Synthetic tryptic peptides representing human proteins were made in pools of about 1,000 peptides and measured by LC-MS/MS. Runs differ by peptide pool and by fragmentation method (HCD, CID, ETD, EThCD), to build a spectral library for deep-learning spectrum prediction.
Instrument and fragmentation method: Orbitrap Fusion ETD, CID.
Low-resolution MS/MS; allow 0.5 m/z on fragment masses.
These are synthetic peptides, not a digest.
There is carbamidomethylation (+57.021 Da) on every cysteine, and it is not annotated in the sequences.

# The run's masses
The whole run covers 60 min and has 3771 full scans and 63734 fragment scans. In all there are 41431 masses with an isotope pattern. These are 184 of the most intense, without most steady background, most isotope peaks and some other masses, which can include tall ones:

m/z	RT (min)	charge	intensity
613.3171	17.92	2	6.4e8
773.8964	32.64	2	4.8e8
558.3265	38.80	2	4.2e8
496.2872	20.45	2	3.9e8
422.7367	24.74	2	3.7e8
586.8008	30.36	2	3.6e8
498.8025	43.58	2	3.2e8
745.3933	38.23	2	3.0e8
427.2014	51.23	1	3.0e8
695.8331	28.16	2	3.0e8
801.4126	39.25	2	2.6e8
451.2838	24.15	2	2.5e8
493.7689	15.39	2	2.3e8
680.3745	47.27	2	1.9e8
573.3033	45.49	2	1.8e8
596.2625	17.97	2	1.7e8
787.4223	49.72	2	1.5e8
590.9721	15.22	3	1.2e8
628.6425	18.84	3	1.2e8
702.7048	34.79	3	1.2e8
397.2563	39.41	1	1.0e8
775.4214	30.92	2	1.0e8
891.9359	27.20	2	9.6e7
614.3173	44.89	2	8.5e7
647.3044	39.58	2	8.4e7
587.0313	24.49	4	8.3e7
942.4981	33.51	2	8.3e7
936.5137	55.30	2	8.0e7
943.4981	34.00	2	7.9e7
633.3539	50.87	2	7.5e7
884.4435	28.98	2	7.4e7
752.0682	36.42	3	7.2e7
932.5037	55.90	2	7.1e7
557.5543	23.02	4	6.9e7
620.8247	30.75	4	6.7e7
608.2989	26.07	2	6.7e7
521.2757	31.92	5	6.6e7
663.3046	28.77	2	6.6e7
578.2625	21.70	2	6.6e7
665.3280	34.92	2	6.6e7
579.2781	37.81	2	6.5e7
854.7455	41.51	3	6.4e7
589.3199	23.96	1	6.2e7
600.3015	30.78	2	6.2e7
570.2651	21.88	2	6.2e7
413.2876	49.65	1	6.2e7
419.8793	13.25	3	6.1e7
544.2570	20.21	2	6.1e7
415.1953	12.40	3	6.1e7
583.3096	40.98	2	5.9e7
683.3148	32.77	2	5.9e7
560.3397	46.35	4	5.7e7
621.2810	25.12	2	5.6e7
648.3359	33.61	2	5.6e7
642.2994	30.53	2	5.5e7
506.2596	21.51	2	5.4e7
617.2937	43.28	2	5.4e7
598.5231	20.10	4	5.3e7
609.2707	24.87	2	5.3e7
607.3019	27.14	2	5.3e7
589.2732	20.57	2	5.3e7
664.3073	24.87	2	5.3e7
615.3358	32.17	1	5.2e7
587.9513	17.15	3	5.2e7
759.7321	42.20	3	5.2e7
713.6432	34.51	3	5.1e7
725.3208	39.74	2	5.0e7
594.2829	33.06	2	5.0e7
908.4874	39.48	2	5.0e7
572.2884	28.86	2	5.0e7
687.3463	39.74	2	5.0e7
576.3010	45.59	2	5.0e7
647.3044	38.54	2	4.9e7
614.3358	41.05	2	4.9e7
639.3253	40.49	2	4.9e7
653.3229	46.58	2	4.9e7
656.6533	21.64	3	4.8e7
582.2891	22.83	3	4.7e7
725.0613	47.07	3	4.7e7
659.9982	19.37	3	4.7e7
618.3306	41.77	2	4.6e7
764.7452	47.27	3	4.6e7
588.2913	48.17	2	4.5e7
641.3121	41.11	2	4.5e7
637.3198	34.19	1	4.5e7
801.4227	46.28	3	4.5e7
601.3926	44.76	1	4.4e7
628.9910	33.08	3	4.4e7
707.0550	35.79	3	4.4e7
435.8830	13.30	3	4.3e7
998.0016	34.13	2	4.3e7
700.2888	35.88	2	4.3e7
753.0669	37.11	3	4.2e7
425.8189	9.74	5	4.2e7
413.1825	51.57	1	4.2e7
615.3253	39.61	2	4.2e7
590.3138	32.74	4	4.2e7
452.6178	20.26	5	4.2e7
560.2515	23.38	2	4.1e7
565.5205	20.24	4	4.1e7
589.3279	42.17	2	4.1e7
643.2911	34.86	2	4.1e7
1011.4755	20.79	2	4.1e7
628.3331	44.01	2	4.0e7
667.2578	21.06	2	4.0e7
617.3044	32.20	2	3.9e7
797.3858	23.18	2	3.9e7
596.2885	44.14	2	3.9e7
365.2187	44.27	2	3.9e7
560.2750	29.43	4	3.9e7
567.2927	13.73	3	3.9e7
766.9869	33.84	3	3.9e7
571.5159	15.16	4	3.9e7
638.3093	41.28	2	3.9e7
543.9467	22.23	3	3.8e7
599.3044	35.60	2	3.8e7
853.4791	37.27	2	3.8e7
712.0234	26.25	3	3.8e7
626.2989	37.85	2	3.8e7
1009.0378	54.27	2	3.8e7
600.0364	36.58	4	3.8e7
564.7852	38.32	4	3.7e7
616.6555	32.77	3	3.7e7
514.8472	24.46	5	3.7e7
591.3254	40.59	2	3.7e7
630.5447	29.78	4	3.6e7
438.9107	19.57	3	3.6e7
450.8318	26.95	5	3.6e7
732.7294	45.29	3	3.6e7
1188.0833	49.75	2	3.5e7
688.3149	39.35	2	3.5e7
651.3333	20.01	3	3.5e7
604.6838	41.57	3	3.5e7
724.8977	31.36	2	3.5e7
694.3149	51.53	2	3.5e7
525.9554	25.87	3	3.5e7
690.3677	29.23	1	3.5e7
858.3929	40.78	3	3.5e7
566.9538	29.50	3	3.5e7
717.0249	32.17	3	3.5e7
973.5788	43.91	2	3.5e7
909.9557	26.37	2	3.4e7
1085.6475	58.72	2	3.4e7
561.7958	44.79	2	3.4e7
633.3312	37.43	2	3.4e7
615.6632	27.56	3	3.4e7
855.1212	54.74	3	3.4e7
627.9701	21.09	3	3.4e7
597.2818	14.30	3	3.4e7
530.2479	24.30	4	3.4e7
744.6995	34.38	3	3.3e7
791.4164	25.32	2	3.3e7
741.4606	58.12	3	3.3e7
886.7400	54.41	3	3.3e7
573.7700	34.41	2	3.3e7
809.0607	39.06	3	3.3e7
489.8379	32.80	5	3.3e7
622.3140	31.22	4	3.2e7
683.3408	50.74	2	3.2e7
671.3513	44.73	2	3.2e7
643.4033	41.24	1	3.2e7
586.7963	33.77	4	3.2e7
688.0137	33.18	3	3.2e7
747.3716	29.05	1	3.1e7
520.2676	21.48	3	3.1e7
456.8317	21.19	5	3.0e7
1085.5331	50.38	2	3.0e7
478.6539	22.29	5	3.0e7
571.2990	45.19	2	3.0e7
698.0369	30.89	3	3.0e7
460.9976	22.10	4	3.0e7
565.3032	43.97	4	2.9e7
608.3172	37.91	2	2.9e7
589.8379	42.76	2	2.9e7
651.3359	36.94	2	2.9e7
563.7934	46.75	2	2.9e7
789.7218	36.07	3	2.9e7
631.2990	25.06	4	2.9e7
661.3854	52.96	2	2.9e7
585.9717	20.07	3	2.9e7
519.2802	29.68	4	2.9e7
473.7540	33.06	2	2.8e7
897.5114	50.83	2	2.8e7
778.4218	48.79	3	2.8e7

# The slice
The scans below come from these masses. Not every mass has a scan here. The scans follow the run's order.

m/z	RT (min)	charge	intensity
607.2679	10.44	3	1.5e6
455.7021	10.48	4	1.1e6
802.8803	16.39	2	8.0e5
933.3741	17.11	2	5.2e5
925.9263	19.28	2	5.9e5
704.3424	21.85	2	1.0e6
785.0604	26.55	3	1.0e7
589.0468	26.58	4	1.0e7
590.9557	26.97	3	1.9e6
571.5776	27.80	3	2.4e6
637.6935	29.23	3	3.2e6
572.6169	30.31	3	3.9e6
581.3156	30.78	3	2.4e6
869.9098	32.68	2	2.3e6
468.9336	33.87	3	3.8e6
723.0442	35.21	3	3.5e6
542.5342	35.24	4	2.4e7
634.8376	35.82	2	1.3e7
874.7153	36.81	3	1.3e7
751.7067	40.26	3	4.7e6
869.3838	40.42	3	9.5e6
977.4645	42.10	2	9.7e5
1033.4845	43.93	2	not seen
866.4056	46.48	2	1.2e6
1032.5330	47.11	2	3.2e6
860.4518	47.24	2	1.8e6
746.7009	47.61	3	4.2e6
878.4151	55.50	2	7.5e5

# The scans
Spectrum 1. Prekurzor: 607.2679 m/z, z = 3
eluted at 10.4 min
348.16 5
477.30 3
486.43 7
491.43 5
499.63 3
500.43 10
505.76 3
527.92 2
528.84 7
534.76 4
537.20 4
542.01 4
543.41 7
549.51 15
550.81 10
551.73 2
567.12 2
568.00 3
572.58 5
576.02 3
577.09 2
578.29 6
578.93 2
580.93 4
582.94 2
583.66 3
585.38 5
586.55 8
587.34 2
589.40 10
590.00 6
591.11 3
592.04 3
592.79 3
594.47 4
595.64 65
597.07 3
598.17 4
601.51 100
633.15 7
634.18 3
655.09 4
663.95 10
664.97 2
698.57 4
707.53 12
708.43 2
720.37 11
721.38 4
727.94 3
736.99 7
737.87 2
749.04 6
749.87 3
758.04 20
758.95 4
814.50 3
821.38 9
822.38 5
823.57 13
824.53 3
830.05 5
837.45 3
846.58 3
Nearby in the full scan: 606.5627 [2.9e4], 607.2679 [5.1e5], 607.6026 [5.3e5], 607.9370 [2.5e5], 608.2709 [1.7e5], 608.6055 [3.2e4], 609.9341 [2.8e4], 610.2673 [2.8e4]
Top candidate: SSMTSHGSSHTSGVESGGK
ID confidence: confident
Competing matches: none in contention
Annotation:
- y4, 348.16
- y5, 477.30
- y8, 720.37
- y9, 821.38
- y13++, 595.64
- y14++, 663.95
- y15++, 707.53
- y16++, 758.04
- y17++, 823.57
- y17+++, 549.51
- b10++, 500.43
- b11++, 550.81
- prec-H2O+++, 601.51
- y8 isotope, 721.38
- y9 isotope, 822.38

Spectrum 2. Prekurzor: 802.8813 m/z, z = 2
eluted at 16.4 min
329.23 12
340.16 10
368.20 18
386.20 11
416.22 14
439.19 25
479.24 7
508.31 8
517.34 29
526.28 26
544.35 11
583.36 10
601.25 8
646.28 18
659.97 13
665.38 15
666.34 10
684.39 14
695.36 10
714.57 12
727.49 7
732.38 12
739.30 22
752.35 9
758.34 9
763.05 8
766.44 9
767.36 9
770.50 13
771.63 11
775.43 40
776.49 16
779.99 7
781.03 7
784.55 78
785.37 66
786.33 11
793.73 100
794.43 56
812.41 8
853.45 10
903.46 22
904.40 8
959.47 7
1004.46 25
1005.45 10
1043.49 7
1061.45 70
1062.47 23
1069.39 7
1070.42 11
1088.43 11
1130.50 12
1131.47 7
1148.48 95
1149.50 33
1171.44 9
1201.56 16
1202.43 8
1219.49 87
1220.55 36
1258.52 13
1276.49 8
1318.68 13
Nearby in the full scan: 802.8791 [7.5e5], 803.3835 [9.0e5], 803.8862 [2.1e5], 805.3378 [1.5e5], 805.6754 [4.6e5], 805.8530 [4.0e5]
Top candidate: GTGAVASGTQEETSGPR
ID confidence: confident
Competing matches: none in contention
Annotation:
- y3, 329.23
- y4, 416.22
- y5, 517.34
- y6, 646.28
- y7, 775.43
- y8, 903.46
- y9, 1004.46
- y10, 1061.45
- y11, 1148.48
- y12, 1219.49
- y13, 1318.68
- y13++, 659.97
- y14++, 695.36
- b5, 386.20
- b7, 544.35
- b8, 601.25
- b11, 959.47
- b12, 1088.43
- b14, 1276.49
- y7-NH3, 758.34
- y10-H2O, 1043.49
- y11-H2O, 1130.50
- y12-H2O, 1201.56
- b5-H2O, 368.20
- b6-H2O, 439.19
- b7-H2O, 526.28
- b8-H2O, 583.36
- b9-H2O, 684.39
- b10-H2O, 812.41
- b12-H2O, 1070.42
- b13-H2O, 1171.44
- b14-H2O, 1258.52
- prec-H2O++, 793.73
- y7 isotope, 776.49
- y8 isotope, 904.40
- y9 isotope, 1005.45
- y10 isotope, 1062.47
- y11 isotope, 1149.50
- y12 isotope, 1220.55

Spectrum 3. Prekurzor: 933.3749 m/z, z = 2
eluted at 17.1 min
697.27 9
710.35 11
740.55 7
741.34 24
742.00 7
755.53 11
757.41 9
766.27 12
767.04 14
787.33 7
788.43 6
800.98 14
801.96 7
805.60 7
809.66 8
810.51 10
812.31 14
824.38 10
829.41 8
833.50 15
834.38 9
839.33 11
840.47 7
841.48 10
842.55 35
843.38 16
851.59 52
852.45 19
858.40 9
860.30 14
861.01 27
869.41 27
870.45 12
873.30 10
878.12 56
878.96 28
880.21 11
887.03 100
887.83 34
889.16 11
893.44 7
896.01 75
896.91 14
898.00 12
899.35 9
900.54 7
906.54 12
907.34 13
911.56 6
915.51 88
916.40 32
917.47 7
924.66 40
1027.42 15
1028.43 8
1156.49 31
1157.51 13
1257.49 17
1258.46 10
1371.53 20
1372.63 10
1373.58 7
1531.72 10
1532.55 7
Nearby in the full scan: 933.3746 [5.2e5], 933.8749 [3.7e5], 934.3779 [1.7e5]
Top candidate: SGAAHLCDSQETNCSTAG
ID confidence: confident
Competing matches: none in contention
Annotation:
- y7, 710.35
- y8, 839.33
- b7, 697.27
- b8, 812.31
- b9, 899.35
- b10, 1027.42
- b11, 1156.49
- b12, 1257.49
- b13, 1371.53
- b17++, 896.01
- prec-H2O++, 924.66
- y8 isotope, 840.47
- b10 isotope, 1028.43
- b11 isotope, 1157.51
- b12 isotope, 1258.46
- b13 isotope, 1372.63

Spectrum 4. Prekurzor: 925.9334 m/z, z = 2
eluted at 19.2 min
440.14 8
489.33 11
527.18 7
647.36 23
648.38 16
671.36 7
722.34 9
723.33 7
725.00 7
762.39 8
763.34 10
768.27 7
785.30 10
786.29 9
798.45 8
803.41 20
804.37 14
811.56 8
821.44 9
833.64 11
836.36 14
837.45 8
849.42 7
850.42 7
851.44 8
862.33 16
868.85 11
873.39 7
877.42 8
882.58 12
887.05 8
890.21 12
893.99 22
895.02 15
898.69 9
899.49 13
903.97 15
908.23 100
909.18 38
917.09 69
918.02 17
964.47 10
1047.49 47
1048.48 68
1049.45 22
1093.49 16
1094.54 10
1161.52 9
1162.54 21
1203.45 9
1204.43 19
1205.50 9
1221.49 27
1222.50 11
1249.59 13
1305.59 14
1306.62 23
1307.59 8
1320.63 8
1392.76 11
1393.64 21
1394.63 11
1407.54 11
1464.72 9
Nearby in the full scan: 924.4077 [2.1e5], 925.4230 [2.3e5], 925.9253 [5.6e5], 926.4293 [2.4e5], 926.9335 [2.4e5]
Top candidate: LAASTSVQEQNTTDEEK
ID confidence: confident
Competing matches: none in contention
Annotation:
- y6, 722.34
- y7, 836.36
- y8, 964.47
- y9, 1093.49
- y10, 1221.49
- y11, 1320.63
- y12, 1407.54
- y14++, 798.45
- y10-H2O, 1203.45
- y10-NH3, 1204.43
- prec-H2O++, 917.09
- y7 isotope, 837.45
- y9 isotope, 1094.54
- y10-NH3 isotope, 1205.50
- y10 isotope, 1222.50

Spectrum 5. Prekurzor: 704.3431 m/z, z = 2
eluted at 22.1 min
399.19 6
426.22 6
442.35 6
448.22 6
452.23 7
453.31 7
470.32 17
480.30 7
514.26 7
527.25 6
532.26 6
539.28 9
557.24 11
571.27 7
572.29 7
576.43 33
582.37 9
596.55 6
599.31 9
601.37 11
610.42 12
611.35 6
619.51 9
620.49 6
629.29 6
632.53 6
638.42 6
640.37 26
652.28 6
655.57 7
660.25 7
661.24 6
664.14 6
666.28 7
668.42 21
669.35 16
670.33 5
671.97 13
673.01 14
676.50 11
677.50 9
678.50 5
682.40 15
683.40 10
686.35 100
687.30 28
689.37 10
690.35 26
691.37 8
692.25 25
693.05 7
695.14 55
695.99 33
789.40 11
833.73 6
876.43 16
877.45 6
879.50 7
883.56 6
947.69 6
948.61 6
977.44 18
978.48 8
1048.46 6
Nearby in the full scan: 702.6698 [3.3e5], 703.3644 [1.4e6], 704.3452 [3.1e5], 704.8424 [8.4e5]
Top candidate: STLETSVNQDTGR
ID confidence: confident
Competing matches: none in contention
Annotation:
- y4, 448.22
- y5, 576.43
- y6, 690.35
- y7, 789.40
- y8, 876.43
- y9, 977.44
- y11++, 610.42
- b5, 532.26
- b5-H2O, 514.26
- b6-H2O or y11-H2O++, 601.37
- prec-H2O++, 695.14
- y6 isotope, 691.37
- y8 isotope, 877.45
- y9 isotope, 978.48

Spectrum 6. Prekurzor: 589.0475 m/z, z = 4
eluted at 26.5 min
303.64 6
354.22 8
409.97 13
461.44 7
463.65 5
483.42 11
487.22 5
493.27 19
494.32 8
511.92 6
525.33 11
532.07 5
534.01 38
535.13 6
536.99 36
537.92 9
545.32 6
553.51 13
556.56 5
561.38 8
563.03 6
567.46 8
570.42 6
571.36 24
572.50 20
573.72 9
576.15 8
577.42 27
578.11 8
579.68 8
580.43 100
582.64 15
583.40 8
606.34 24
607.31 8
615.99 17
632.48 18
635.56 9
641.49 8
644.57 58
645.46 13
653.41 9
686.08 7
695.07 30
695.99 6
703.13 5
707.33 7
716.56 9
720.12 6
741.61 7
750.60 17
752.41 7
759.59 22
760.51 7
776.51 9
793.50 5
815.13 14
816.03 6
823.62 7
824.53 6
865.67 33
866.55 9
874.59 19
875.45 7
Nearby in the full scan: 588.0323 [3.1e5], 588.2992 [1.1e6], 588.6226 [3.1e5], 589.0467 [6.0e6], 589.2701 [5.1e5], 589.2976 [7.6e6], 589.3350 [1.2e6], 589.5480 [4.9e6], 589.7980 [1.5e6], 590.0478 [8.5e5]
Top candidate: HNQIITEETGSAVEPSDEIKR
ID confidence: confident
Competing matches: none in contention
Annotation:
- y4, 545.32
- y9++, 536.99
- y11++, 615.99
- y12++, 644.57
- y13++, 695.07
- y14++, 759.59
- y16++, 874.59
- b4, 493.27
- b5, 606.34
- b6, 707.33
- b6++, 354.22
- b8++, 483.42
- b9++, 534.01
- b12++, 641.49
- b10-H2O++, 553.51
- b12-H2O++, 632.48
- b4 isotope, 494.32
- b5 isotope, 607.31

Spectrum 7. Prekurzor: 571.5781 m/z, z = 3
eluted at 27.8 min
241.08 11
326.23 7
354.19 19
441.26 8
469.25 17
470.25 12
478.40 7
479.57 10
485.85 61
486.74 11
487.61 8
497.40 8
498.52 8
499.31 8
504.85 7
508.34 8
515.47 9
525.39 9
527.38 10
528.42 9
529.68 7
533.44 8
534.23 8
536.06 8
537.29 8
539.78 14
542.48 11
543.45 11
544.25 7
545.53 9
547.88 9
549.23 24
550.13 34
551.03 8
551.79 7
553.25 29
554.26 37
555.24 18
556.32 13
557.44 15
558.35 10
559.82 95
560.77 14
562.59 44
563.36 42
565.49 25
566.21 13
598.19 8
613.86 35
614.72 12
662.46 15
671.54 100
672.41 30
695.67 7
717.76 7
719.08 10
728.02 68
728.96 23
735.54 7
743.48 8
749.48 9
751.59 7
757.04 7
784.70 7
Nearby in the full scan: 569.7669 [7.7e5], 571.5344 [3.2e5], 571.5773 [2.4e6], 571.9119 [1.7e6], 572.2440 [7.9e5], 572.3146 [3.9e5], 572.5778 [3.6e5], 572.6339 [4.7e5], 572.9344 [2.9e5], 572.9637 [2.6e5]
Top candidate: EELDETELYM[Oxidation]CHK
ID confidence: probable
Competing matches: none in contention
Annotation:
- y8++, 549.23
- y9++, 613.86
- y10++, 671.54
- y11++, 728.02
- y11+++, 485.85
- b2-H2O, 241.08
- b3-H2O, 354.19
- b4-H2O, 469.25
- b5-H2O, 598.19

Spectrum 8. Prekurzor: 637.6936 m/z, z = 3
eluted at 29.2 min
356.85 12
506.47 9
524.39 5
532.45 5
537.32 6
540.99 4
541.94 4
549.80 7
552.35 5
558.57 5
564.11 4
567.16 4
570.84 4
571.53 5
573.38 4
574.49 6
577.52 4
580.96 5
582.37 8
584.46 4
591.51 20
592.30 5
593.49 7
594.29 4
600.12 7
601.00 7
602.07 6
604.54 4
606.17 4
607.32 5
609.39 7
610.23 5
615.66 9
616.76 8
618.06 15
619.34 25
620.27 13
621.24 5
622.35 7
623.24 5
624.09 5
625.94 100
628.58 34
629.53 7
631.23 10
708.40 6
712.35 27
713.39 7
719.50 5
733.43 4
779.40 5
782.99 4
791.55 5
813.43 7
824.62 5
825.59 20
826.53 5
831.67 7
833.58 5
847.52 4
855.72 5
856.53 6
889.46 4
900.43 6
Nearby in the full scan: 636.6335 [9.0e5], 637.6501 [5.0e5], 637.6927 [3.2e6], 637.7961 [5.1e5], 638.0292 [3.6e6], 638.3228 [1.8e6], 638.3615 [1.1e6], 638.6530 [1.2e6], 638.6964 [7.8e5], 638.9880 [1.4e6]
Top candidate: ISIQRVSQVSTPGAGVSPK
ID confidence: probable
Competing matches: none in contention
Annotation:
- y8, 712.35
- y8++, 356.85
- y9, 813.43
- y10, 900.43
- b9++, 506.47
- b11-H2O++, 591.51
- b17-H2O++, 825.59
- y8 isotope, 713.39

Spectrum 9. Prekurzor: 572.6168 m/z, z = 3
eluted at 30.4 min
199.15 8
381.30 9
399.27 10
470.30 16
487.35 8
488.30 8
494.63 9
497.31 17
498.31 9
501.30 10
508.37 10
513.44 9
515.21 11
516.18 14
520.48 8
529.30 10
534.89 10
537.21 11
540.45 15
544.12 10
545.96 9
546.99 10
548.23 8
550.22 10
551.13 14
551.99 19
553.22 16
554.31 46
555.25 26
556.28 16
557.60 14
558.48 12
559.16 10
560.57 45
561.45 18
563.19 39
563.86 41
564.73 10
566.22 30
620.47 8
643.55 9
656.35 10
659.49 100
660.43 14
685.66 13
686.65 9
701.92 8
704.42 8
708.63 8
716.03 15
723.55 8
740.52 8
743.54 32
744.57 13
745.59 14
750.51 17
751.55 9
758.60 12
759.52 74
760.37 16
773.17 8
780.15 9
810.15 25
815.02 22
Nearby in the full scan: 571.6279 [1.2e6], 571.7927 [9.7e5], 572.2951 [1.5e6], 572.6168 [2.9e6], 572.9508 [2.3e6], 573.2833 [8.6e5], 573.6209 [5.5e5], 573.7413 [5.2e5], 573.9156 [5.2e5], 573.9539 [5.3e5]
Top candidate: PTSLPSGDAFSSVGTHR
ID confidence: probable
Competing matches: none in contention
Annotation:
- y4, 470.30
- y6, 656.35
- y7, 743.54
- y13++, 659.49
- y14++, 716.03
- y15++, 759.52
- y16++, 810.15
- b2, 199.15
- b4, 399.27
- b10++, 487.35
- y7 isotope, 744.57

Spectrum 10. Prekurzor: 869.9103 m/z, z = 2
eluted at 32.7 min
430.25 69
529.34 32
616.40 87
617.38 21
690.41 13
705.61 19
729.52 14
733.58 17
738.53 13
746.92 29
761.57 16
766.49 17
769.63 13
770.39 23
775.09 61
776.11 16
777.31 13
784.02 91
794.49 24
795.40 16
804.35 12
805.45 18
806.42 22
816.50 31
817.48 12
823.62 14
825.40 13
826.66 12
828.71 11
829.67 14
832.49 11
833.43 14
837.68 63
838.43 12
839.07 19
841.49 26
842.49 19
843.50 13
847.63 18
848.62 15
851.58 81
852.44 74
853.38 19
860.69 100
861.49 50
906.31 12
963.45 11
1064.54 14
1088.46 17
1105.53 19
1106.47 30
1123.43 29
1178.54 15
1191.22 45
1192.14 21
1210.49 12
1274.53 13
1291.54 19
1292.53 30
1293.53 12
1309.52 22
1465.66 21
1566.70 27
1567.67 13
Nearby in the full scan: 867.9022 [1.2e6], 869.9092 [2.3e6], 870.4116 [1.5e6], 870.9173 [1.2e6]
Top candidate: MDLSNNTM[Oxidation]SLSVRTPG
ID confidence: confident
Competing matches: none in contention
Annotation:
- y4, 430.25
- y5, 529.34
- y6, 616.40
- y7, 729.52
- y8, 816.50
- y9, 963.45
- y10, 1064.54
- y11, 1178.54
- y12, 1292.53
- y13++, 690.41
- y14++, 746.92
- y15++, 804.35
- b10, 1123.43
- b11, 1210.49
- b12, 1309.52
- b13, 1465.66
- b14, 1566.70
- b14++, 784.02
- b15++, 832.49
- b8-NH3, 906.31
- b10-H2O, 1105.53
- b10-NH3, 1106.47
- b12-H2O, 1291.54
- prec-H2O++, 860.69
- y6 isotope, 617.38
- y8 isotope, 817.48
- y12 isotope, 1293.53
- b14 isotope, 1567.67

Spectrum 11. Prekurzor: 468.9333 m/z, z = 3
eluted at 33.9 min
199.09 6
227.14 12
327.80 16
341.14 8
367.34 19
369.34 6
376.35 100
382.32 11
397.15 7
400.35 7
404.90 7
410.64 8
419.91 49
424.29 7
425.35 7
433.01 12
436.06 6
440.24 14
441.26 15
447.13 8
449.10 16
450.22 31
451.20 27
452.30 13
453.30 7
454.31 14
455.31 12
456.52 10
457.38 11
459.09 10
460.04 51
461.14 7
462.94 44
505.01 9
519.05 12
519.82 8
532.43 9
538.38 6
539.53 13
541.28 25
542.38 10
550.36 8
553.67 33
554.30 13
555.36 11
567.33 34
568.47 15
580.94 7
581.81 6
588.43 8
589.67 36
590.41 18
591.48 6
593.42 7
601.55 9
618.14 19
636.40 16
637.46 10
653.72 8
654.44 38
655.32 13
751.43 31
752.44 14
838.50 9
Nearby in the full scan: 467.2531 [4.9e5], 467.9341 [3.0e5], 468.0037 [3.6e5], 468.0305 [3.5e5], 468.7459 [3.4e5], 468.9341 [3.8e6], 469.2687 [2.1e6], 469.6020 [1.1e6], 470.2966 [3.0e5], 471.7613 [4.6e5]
Top candidate: PEGIAVSPLSLHGK
ID confidence: confident
Competing matches: none in contention
Annotation:
- y3, 341.14
- y4, 454.31
- y5, 541.28
- y6, 654.44
- y8, 838.50
- y8++, 419.91
- y10++, 505.01
- y12++, 589.67
- b2, 227.14
- b4, 397.15
- b6, 567.33
- b9++, 433.01
- b12++, 601.55
- y12-H2O++, 580.94
- b5-H2O, 450.22
- a2, 199.09
- a5, 440.24
- b7++ or y6++, 327.80
- b8-H2O++ or y7-H2O++, 367.34
- b8++ or y7++, 376.35
- y6-H2O or b7-H2O, 636.40
- y7 or b8, 751.43
- prec-H2O+++, 462.94
- y5 isotope, 542.38
- b6 isotope, 568.47
- y6 isotope, 655.32

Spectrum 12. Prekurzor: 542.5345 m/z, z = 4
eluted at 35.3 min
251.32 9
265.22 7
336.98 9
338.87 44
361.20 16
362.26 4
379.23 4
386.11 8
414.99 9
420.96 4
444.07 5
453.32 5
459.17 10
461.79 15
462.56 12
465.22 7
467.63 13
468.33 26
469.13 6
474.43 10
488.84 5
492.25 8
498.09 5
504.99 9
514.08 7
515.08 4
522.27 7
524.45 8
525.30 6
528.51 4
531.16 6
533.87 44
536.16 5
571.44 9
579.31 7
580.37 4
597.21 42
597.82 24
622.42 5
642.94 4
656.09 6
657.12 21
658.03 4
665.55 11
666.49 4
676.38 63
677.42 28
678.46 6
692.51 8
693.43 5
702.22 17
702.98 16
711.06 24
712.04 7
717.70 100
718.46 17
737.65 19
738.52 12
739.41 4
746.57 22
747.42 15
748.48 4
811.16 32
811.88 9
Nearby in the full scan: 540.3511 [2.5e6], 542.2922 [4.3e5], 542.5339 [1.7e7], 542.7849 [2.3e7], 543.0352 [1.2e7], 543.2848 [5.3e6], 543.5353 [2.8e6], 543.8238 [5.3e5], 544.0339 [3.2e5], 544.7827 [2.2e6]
Top candidate: QLHPAGATIHFSCAPGYVLK
ID confidence: confident
Competing matches: none in contention
Annotation:
- y5, 579.31
- y6, 676.38
- y10++, 571.44
- y15++, 811.16
- y17+++, 597.21
- b3, 379.23
- b13++, 711.06
- b13+++, 474.43
- b14++, 746.57
- b3-H2O, 361.20
- b10-H2O++, 504.99
- y6 isotope, 677.42

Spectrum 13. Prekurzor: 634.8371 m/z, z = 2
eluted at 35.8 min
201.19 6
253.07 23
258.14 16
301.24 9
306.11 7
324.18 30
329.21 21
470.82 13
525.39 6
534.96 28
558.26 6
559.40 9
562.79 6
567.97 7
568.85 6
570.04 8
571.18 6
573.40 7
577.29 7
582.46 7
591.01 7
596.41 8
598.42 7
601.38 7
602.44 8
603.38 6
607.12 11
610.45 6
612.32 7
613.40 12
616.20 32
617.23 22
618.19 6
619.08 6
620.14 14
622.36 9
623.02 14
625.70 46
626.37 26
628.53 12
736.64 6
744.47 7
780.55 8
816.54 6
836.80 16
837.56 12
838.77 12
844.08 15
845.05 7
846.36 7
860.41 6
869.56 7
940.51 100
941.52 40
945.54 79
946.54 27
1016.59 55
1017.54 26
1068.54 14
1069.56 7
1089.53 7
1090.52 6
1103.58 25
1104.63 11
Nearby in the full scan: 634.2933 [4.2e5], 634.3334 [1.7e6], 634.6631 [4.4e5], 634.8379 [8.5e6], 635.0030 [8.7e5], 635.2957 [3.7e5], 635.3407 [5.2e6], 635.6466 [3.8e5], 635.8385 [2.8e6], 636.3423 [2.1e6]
Top candidate: SLGAPVLHAVASM[Oxidation]
ID confidence: confident
Competing matches: none in contention
Annotation:
- y2, 253.07
- y3, 324.18
- y7, 744.47
- y9, 940.51
- y9++, 470.82
- y11, 1068.54
- y11++, 534.96
- b2, 201.19
- b3, 258.14
- b4, 329.21
- b6, 525.39
- b9, 846.36
- b10, 945.54
- b11, 1016.59
- b12, 1103.58
- y3-H2O, 306.11
- a4, 301.24
- a7, 610.45
- prec-H2O++, 625.70
- y9 isotope, 941.52
- b10 isotope, 946.54
- b11 isotope, 1017.54
- y11 isotope, 1069.56
- b12 isotope, 1104.63

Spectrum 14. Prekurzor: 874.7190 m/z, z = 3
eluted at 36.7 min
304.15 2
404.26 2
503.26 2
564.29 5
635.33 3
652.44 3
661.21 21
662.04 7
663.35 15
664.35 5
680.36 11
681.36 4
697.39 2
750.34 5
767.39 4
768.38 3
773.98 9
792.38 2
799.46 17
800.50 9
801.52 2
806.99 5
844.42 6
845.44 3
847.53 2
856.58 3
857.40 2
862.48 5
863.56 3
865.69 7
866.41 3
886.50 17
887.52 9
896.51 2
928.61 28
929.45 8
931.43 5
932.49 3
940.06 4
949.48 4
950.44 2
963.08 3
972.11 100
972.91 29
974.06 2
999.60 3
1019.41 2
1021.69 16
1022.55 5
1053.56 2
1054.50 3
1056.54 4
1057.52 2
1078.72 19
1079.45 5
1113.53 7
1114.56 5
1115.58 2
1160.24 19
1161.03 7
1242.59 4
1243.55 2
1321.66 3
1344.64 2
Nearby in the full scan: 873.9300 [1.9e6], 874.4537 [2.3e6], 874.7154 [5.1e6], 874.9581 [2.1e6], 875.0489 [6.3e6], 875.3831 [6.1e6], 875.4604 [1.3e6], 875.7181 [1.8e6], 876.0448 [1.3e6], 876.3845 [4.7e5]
Top candidate: GFVYNVSPYM[Oxidation]EYHPGGEDELM[Oxidation]R
ID confidence: probable
Competing matches: GFVYNVSPYM[Oxidation]EYHP[Oxidation]GGEDELMR (unlikely)
Annotation (best match):
- y9, 1019.41
- y15++, 928.61
- y16++, 972.11
- y17++, 1021.69
- y18++, 1078.72
- y19++, 1160.24
- y19+++, 773.98
- b6, 680.36
- b7, 767.39
- y5-H2O, 661.21
- b6-NH3, 663.35
- b7-NH3, 750.34
- y5-H2O isotope, 662.04
- b6-NH3 isotope, 664.35
- b6 isotope, 681.36

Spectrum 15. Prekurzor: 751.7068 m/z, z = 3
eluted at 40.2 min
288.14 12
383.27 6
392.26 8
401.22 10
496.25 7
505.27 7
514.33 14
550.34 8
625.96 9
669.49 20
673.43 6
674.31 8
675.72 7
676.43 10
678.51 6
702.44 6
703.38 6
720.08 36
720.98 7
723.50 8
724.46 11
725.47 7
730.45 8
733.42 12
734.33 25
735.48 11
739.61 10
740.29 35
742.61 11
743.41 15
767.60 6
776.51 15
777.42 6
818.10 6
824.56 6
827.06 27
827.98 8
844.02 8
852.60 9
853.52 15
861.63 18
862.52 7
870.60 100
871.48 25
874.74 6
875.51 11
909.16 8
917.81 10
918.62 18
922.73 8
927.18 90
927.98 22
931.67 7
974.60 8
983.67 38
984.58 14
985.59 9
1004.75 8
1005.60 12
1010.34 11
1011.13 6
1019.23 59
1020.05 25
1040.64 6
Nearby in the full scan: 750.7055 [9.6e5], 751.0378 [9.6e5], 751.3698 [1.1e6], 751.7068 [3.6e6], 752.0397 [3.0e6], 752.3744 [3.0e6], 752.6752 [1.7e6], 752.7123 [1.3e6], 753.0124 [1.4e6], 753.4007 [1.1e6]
Top candidate: SEALLSTLTSDASKENTLGCR
ID confidence: confident
Competing matches: none in contention
Annotation:
- y3, 392.26
- y4, 505.27
- y11++, 625.96
- y12++, 669.49
- y13++, 720.08
- y14++, 776.51
- y15++, 827.06
- y16++, 870.60
- y17++, 927.18
- y18++, 983.67
- y19++, 1019.23
- b3, 288.14
- b4, 401.22
- b5, 514.33
- b16++, 824.56
- b18++, 931.67
- b4-H2O, 383.27
- b5-H2O, 496.25

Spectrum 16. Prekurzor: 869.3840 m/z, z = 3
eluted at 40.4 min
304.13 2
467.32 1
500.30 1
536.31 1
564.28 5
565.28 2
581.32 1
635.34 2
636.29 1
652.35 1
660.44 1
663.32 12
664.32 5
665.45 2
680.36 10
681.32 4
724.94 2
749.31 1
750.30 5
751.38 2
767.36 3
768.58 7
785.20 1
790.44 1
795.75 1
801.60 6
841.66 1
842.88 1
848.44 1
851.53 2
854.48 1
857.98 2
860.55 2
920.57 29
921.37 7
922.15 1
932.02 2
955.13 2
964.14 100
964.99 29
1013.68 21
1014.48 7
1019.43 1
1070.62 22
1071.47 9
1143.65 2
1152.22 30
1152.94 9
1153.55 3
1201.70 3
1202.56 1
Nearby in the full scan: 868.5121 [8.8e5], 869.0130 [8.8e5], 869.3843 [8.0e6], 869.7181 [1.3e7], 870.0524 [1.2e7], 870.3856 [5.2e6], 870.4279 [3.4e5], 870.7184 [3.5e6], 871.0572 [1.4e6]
Against scan 14, this peptide measures about 16.01 Da lighter. Shared peaks include scan 14's b6 and b7. Moved by the same mass, divided by the ion's charge: scan 14's y15++ to 920.57, y16++ to 964.14, y17++ to 1013.68, y18++ to 1070.62, y19++ to 1152.22.
Top candidate: GFVYNVSPYMEYHPGGEDELM[Oxidation]R
ID confidence: confident
Competing matches: none in contention
Annotation:
- y15++, 920.57
- y16++, 964.14
- y17++, 1013.68
- y18++, 1070.62
- y19++, 1152.22
- y19+++, 768.58
- y20++, 1201.70
- y20+++, 801.60
- b6, 680.36
- b7, 767.36
- b6-NH3, 663.32
- b7-NH3, 750.30
- b11-H2O++, 635.34
- b6-NH3 isotope, 664.32
- b6 isotope, 681.32
- b7-NH3 isotope, 751.38

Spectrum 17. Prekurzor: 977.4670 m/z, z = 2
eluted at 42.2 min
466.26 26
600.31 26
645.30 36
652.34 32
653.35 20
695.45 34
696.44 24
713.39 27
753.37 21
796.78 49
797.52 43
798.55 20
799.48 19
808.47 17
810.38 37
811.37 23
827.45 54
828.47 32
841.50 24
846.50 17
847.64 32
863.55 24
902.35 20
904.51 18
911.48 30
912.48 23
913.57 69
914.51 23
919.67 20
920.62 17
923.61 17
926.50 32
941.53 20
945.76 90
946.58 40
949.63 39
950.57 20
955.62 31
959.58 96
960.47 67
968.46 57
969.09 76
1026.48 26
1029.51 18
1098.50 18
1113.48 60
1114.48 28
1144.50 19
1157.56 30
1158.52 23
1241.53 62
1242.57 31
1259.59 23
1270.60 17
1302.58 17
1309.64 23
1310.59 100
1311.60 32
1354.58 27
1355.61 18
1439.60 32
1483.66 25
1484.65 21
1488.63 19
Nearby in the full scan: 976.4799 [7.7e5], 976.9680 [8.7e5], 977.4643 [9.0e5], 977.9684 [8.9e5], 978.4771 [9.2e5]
Top candidate: DELIEIQSDTGTWYQR
ID confidence: confident
Competing matches: none in contention
Annotation:
- y3, 466.26
- y4, 652.34
- y5, 753.37
- y6, 810.38
- y7, 911.48
- y8, 1026.48
- y9, 1113.48
- y10, 1241.53
- y11, 1354.58
- y12, 1483.66
- b5, 600.31
- b6, 713.39
- b7, 841.50
- b10, 1144.50
- b12, 1302.58
- b13, 1488.63
- b6-H2O, 695.45
- prec-H2O++, 968.46
- y6 isotope, 811.37
- y9 isotope, 1114.48
- y10 isotope, 1242.57
- y11 isotope, 1355.61
- y12 isotope, 1484.65

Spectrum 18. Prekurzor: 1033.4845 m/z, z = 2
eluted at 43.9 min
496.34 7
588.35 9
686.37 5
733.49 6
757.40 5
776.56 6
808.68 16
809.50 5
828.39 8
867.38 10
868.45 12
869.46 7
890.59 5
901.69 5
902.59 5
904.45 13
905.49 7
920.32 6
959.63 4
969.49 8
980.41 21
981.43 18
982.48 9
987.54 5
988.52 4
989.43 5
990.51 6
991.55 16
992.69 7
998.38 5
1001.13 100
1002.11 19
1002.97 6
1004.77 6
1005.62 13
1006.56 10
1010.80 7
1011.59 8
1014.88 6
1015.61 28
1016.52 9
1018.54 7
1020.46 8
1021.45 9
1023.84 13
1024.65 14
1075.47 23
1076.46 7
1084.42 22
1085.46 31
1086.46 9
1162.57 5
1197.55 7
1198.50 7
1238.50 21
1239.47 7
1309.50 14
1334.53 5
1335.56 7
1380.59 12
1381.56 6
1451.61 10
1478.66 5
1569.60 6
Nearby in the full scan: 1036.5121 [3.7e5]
Top candidate: M[Oxidation]PIAWAAAYGNNSDGIENR
ID confidence: probable
Competing matches: none in contention
Annotation:
- y5, 588.35
- y8, 904.45
- y9, 1018.54
- y10, 1075.47
- y11, 1238.50
- y12, 1309.50
- y13, 1380.59
- y14, 1451.61
- b7, 757.40
- b8, 828.39
- b9, 991.55
- b11, 1162.57
- b14, 1478.66
- a10, 1020.46
- a13, 1335.56
- prec-H2O++, 1024.65
- y8 isotope, 905.49
- b9 isotope, 992.69
- y10 isotope, 1076.46
- y11 isotope, 1239.47
- y13 isotope, 1381.56

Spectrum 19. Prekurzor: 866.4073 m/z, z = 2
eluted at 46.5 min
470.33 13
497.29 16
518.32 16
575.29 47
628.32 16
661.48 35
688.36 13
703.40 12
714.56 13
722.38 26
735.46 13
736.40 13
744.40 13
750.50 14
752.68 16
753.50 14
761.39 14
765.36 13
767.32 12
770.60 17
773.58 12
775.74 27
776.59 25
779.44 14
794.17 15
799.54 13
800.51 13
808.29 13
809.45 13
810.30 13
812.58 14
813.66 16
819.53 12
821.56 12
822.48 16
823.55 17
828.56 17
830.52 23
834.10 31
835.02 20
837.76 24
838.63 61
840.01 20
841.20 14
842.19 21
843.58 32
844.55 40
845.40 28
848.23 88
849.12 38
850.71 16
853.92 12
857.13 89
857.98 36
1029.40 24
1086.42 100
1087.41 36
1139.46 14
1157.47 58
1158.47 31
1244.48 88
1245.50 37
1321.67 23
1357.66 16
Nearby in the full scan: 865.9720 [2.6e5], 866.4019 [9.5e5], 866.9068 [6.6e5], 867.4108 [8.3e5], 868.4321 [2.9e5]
Top candidate: SSSLLSAGCFFGDEVR
ID confidence: confident
Competing matches: none in contention
Annotation:
- y4, 518.32
- y6, 722.38
- y8, 1029.40
- y9, 1086.42
- y10, 1157.47
- y11, 1244.48
- y12, 1357.66
- y14++, 779.44
- b8, 703.40
- b7-H2O, 628.32
- b6 or y5, 575.29
- b11-H2O or y10-H2O, 1139.46
- prec-H2O++, 857.13
- y9 isotope, 1087.41
- y10 isotope, 1158.47
- y11 isotope, 1245.50

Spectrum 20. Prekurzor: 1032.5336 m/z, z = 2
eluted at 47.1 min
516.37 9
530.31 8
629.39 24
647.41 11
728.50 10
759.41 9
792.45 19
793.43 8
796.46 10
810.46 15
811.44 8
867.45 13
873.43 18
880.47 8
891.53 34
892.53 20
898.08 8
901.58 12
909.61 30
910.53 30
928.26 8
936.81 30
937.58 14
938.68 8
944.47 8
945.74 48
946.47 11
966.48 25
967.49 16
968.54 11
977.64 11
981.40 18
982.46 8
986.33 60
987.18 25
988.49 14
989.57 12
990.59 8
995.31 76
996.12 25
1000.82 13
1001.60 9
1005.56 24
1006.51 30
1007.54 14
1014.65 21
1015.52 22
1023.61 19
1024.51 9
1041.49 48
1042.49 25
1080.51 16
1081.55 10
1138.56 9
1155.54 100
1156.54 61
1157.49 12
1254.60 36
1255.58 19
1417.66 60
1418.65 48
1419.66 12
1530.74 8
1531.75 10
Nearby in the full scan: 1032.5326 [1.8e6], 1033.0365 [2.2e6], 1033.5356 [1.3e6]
Top candidate: VGLYTIYVNPANTHQFAVG
ID confidence: confident
Competing matches: none in contention
Annotation:
- y7, 759.41
- y8, 873.43
- y9, 944.47
- y10, 1041.49
- y11, 1155.54
- y12, 1254.60
- y13, 1417.66
- y14, 1530.74
- y16++, 898.08
- b6, 647.41
- b7, 810.46
- b8, 909.61
- b18++, 995.31
- y11-NH3, 1138.56
- b5-H2O, 516.37
- b6-H2O, 629.39
- b7-H2O, 792.45
- b8-H2O, 891.53
- b9-H2O, 1005.56
- b9-NH3, 1006.51
- b17++ or y17-H2O++, 945.74
- b7-H2O isotope, 793.43
- b7 isotope, 811.44
- b8-H2O isotope, 892.53
- b9-NH3 isotope, 1007.54
- y10 isotope, 1042.49
- y11 isotope, 1156.54
- y12 isotope, 1255.58
- y13 isotope, 1418.65

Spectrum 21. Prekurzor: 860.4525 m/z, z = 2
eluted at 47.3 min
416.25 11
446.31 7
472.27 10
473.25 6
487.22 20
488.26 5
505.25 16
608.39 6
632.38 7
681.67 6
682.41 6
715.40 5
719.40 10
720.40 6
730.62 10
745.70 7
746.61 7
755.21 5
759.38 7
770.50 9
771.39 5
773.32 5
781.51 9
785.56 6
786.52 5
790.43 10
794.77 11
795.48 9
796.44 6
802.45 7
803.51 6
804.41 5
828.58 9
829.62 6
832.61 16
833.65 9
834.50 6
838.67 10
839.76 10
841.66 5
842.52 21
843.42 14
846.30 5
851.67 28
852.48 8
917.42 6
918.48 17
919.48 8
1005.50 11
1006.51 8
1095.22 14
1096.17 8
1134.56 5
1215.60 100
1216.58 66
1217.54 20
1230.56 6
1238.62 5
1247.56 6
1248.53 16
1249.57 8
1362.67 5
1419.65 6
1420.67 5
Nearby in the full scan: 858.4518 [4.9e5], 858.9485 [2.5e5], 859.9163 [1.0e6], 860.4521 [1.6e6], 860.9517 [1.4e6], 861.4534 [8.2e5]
Top candidate: ASAAGFPLSGAASWTLGR
ID confidence: probable
Competing matches: none in contention
Annotation:
- y4, 446.31
- y5, 632.38
- y6, 719.40
- y7, 790.43
- y9, 918.48
- y10, 1005.50
- y12, 1215.60
- y12++, 608.39
- y13, 1362.67
- y14, 1419.65
- y16++, 781.51
- b6, 505.25
- b8, 715.40
- b9, 802.45
- b6-H2O, 487.22
- prec-H2O++, 851.67
- y6 isotope, 720.40
- y9 isotope, 919.48
- y10 isotope, 1006.51
- y12 isotope, 1216.58
- y14 isotope, 1420.67

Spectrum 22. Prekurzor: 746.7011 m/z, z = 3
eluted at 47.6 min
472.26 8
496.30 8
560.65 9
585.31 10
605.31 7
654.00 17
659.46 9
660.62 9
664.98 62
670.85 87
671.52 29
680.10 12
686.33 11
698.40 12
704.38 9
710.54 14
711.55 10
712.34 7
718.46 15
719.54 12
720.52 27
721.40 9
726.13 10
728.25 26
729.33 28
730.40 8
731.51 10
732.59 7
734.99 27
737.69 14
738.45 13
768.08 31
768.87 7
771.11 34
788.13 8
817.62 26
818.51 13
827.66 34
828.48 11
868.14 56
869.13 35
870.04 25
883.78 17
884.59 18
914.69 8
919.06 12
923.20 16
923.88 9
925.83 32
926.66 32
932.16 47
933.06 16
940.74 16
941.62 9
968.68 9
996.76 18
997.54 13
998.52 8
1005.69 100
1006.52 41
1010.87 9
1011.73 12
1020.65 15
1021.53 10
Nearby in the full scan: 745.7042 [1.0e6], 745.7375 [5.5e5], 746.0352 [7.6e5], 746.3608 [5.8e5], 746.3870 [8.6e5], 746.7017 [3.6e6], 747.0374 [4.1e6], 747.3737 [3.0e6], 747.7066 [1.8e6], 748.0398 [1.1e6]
Top candidate: DIFQTVDLWEGKDM[Oxidation]AAVQR
ID confidence: confident
Competing matches: none in contention
Annotation:
- y9++, 496.30
- y11++, 654.00
- y12++, 710.54
- y13++, 768.08
- y14++, 817.62
- y15++, 868.14
- y16++, 932.16
- y17++, 1005.69
- y17+++, 670.85
- b5, 605.31
- b6, 704.38
- b16++, 919.06
- b17++, 968.68
- b6-H2O, 686.33

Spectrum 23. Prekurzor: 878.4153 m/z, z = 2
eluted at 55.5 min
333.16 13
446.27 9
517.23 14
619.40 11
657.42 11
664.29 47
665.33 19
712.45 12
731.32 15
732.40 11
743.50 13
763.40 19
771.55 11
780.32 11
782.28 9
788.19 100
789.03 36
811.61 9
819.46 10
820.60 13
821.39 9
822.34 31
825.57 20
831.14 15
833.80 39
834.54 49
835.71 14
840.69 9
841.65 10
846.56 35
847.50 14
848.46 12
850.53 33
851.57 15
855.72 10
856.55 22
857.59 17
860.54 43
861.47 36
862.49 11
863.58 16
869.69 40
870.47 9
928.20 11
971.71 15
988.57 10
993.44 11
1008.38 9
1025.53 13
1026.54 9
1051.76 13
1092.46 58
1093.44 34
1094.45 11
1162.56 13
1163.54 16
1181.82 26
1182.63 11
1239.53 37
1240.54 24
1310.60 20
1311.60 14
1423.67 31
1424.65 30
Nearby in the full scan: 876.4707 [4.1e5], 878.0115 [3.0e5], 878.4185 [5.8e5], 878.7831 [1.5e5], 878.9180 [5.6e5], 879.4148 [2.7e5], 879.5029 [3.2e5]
Top candidate: DVDKWSFDVFALNEA
ID confidence: confident
Competing matches: none in contention
Annotation:
- y3, 333.16
- y4, 446.27
- y5, 517.23
- y6, 664.29
- y7, 763.40
- y9, 1025.53
- y13++, 771.55
- b6, 731.32
- b8, 993.44
- b9, 1092.46
- b10, 1239.53
- b11, 1310.60
- b12, 1423.67
- b12++, 712.45
- b14++, 833.80
- prec-H2O++, 869.69
- y6 isotope, 665.33
- y9 isotope, 1026.54
- b9 isotope, 1093.44
- b10 isotope, 1240.54
- b11 isotope, 1311.60
- b12 isotope, 1424.65

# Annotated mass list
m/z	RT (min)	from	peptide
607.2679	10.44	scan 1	SSMTSHGSSHTSGVESGGK
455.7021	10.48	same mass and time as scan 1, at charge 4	SSMTSHGSSHTSGVESGGK
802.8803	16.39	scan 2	GTGAVASGTQEETSGPR
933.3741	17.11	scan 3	SGAAHLCDSQETNCSTAG
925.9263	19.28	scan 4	LAASTSVQEQNTTDEEK
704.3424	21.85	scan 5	STLETSVNQDTGR
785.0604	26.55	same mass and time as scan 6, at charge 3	HNQIITEETGSAVEPSDEIKR
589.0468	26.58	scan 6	HNQIITEETGSAVEPSDEIKR
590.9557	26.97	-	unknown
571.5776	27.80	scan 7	EELDETELYM[Oxidation]CHK
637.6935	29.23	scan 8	ISIQRVSQVSTPGAGVSPK
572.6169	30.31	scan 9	PTSLPSGDAFSSVGTHR
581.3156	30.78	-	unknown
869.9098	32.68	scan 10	MDLSNNTM[Oxidation]SLSVRTPG
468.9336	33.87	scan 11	PEGIAVSPLSLHGK
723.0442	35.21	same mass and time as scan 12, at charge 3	QLHPAGATIHFSCAPGYVLK
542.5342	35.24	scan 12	QLHPAGATIHFSCAPGYVLK
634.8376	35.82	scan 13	SLGAPVLHAVASM[Oxidation]
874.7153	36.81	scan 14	GFVYNVSPYM[Oxidation]EYHPGGEDELM[Oxidation]R (site uncertain)
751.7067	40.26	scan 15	SEALLSTLTSDASKENTLGCR
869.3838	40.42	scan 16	GFVYNVSPYMEYHPGGEDELM[Oxidation]R
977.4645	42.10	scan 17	DELIEIQSDTGTWYQR
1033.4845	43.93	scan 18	M[Oxidation]PIAWAAAYGNNSDGIENR
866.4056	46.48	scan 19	SSSLLSAGCFFGDEVR
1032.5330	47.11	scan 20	VGLYTIYVNPANTHQFAVG
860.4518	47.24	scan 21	ASAAGFPLSGAASWTLGR
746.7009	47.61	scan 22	DIFQTVDLWEGKDM[Oxidation]AAVQR
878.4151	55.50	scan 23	DVDKWSFDVFALNEA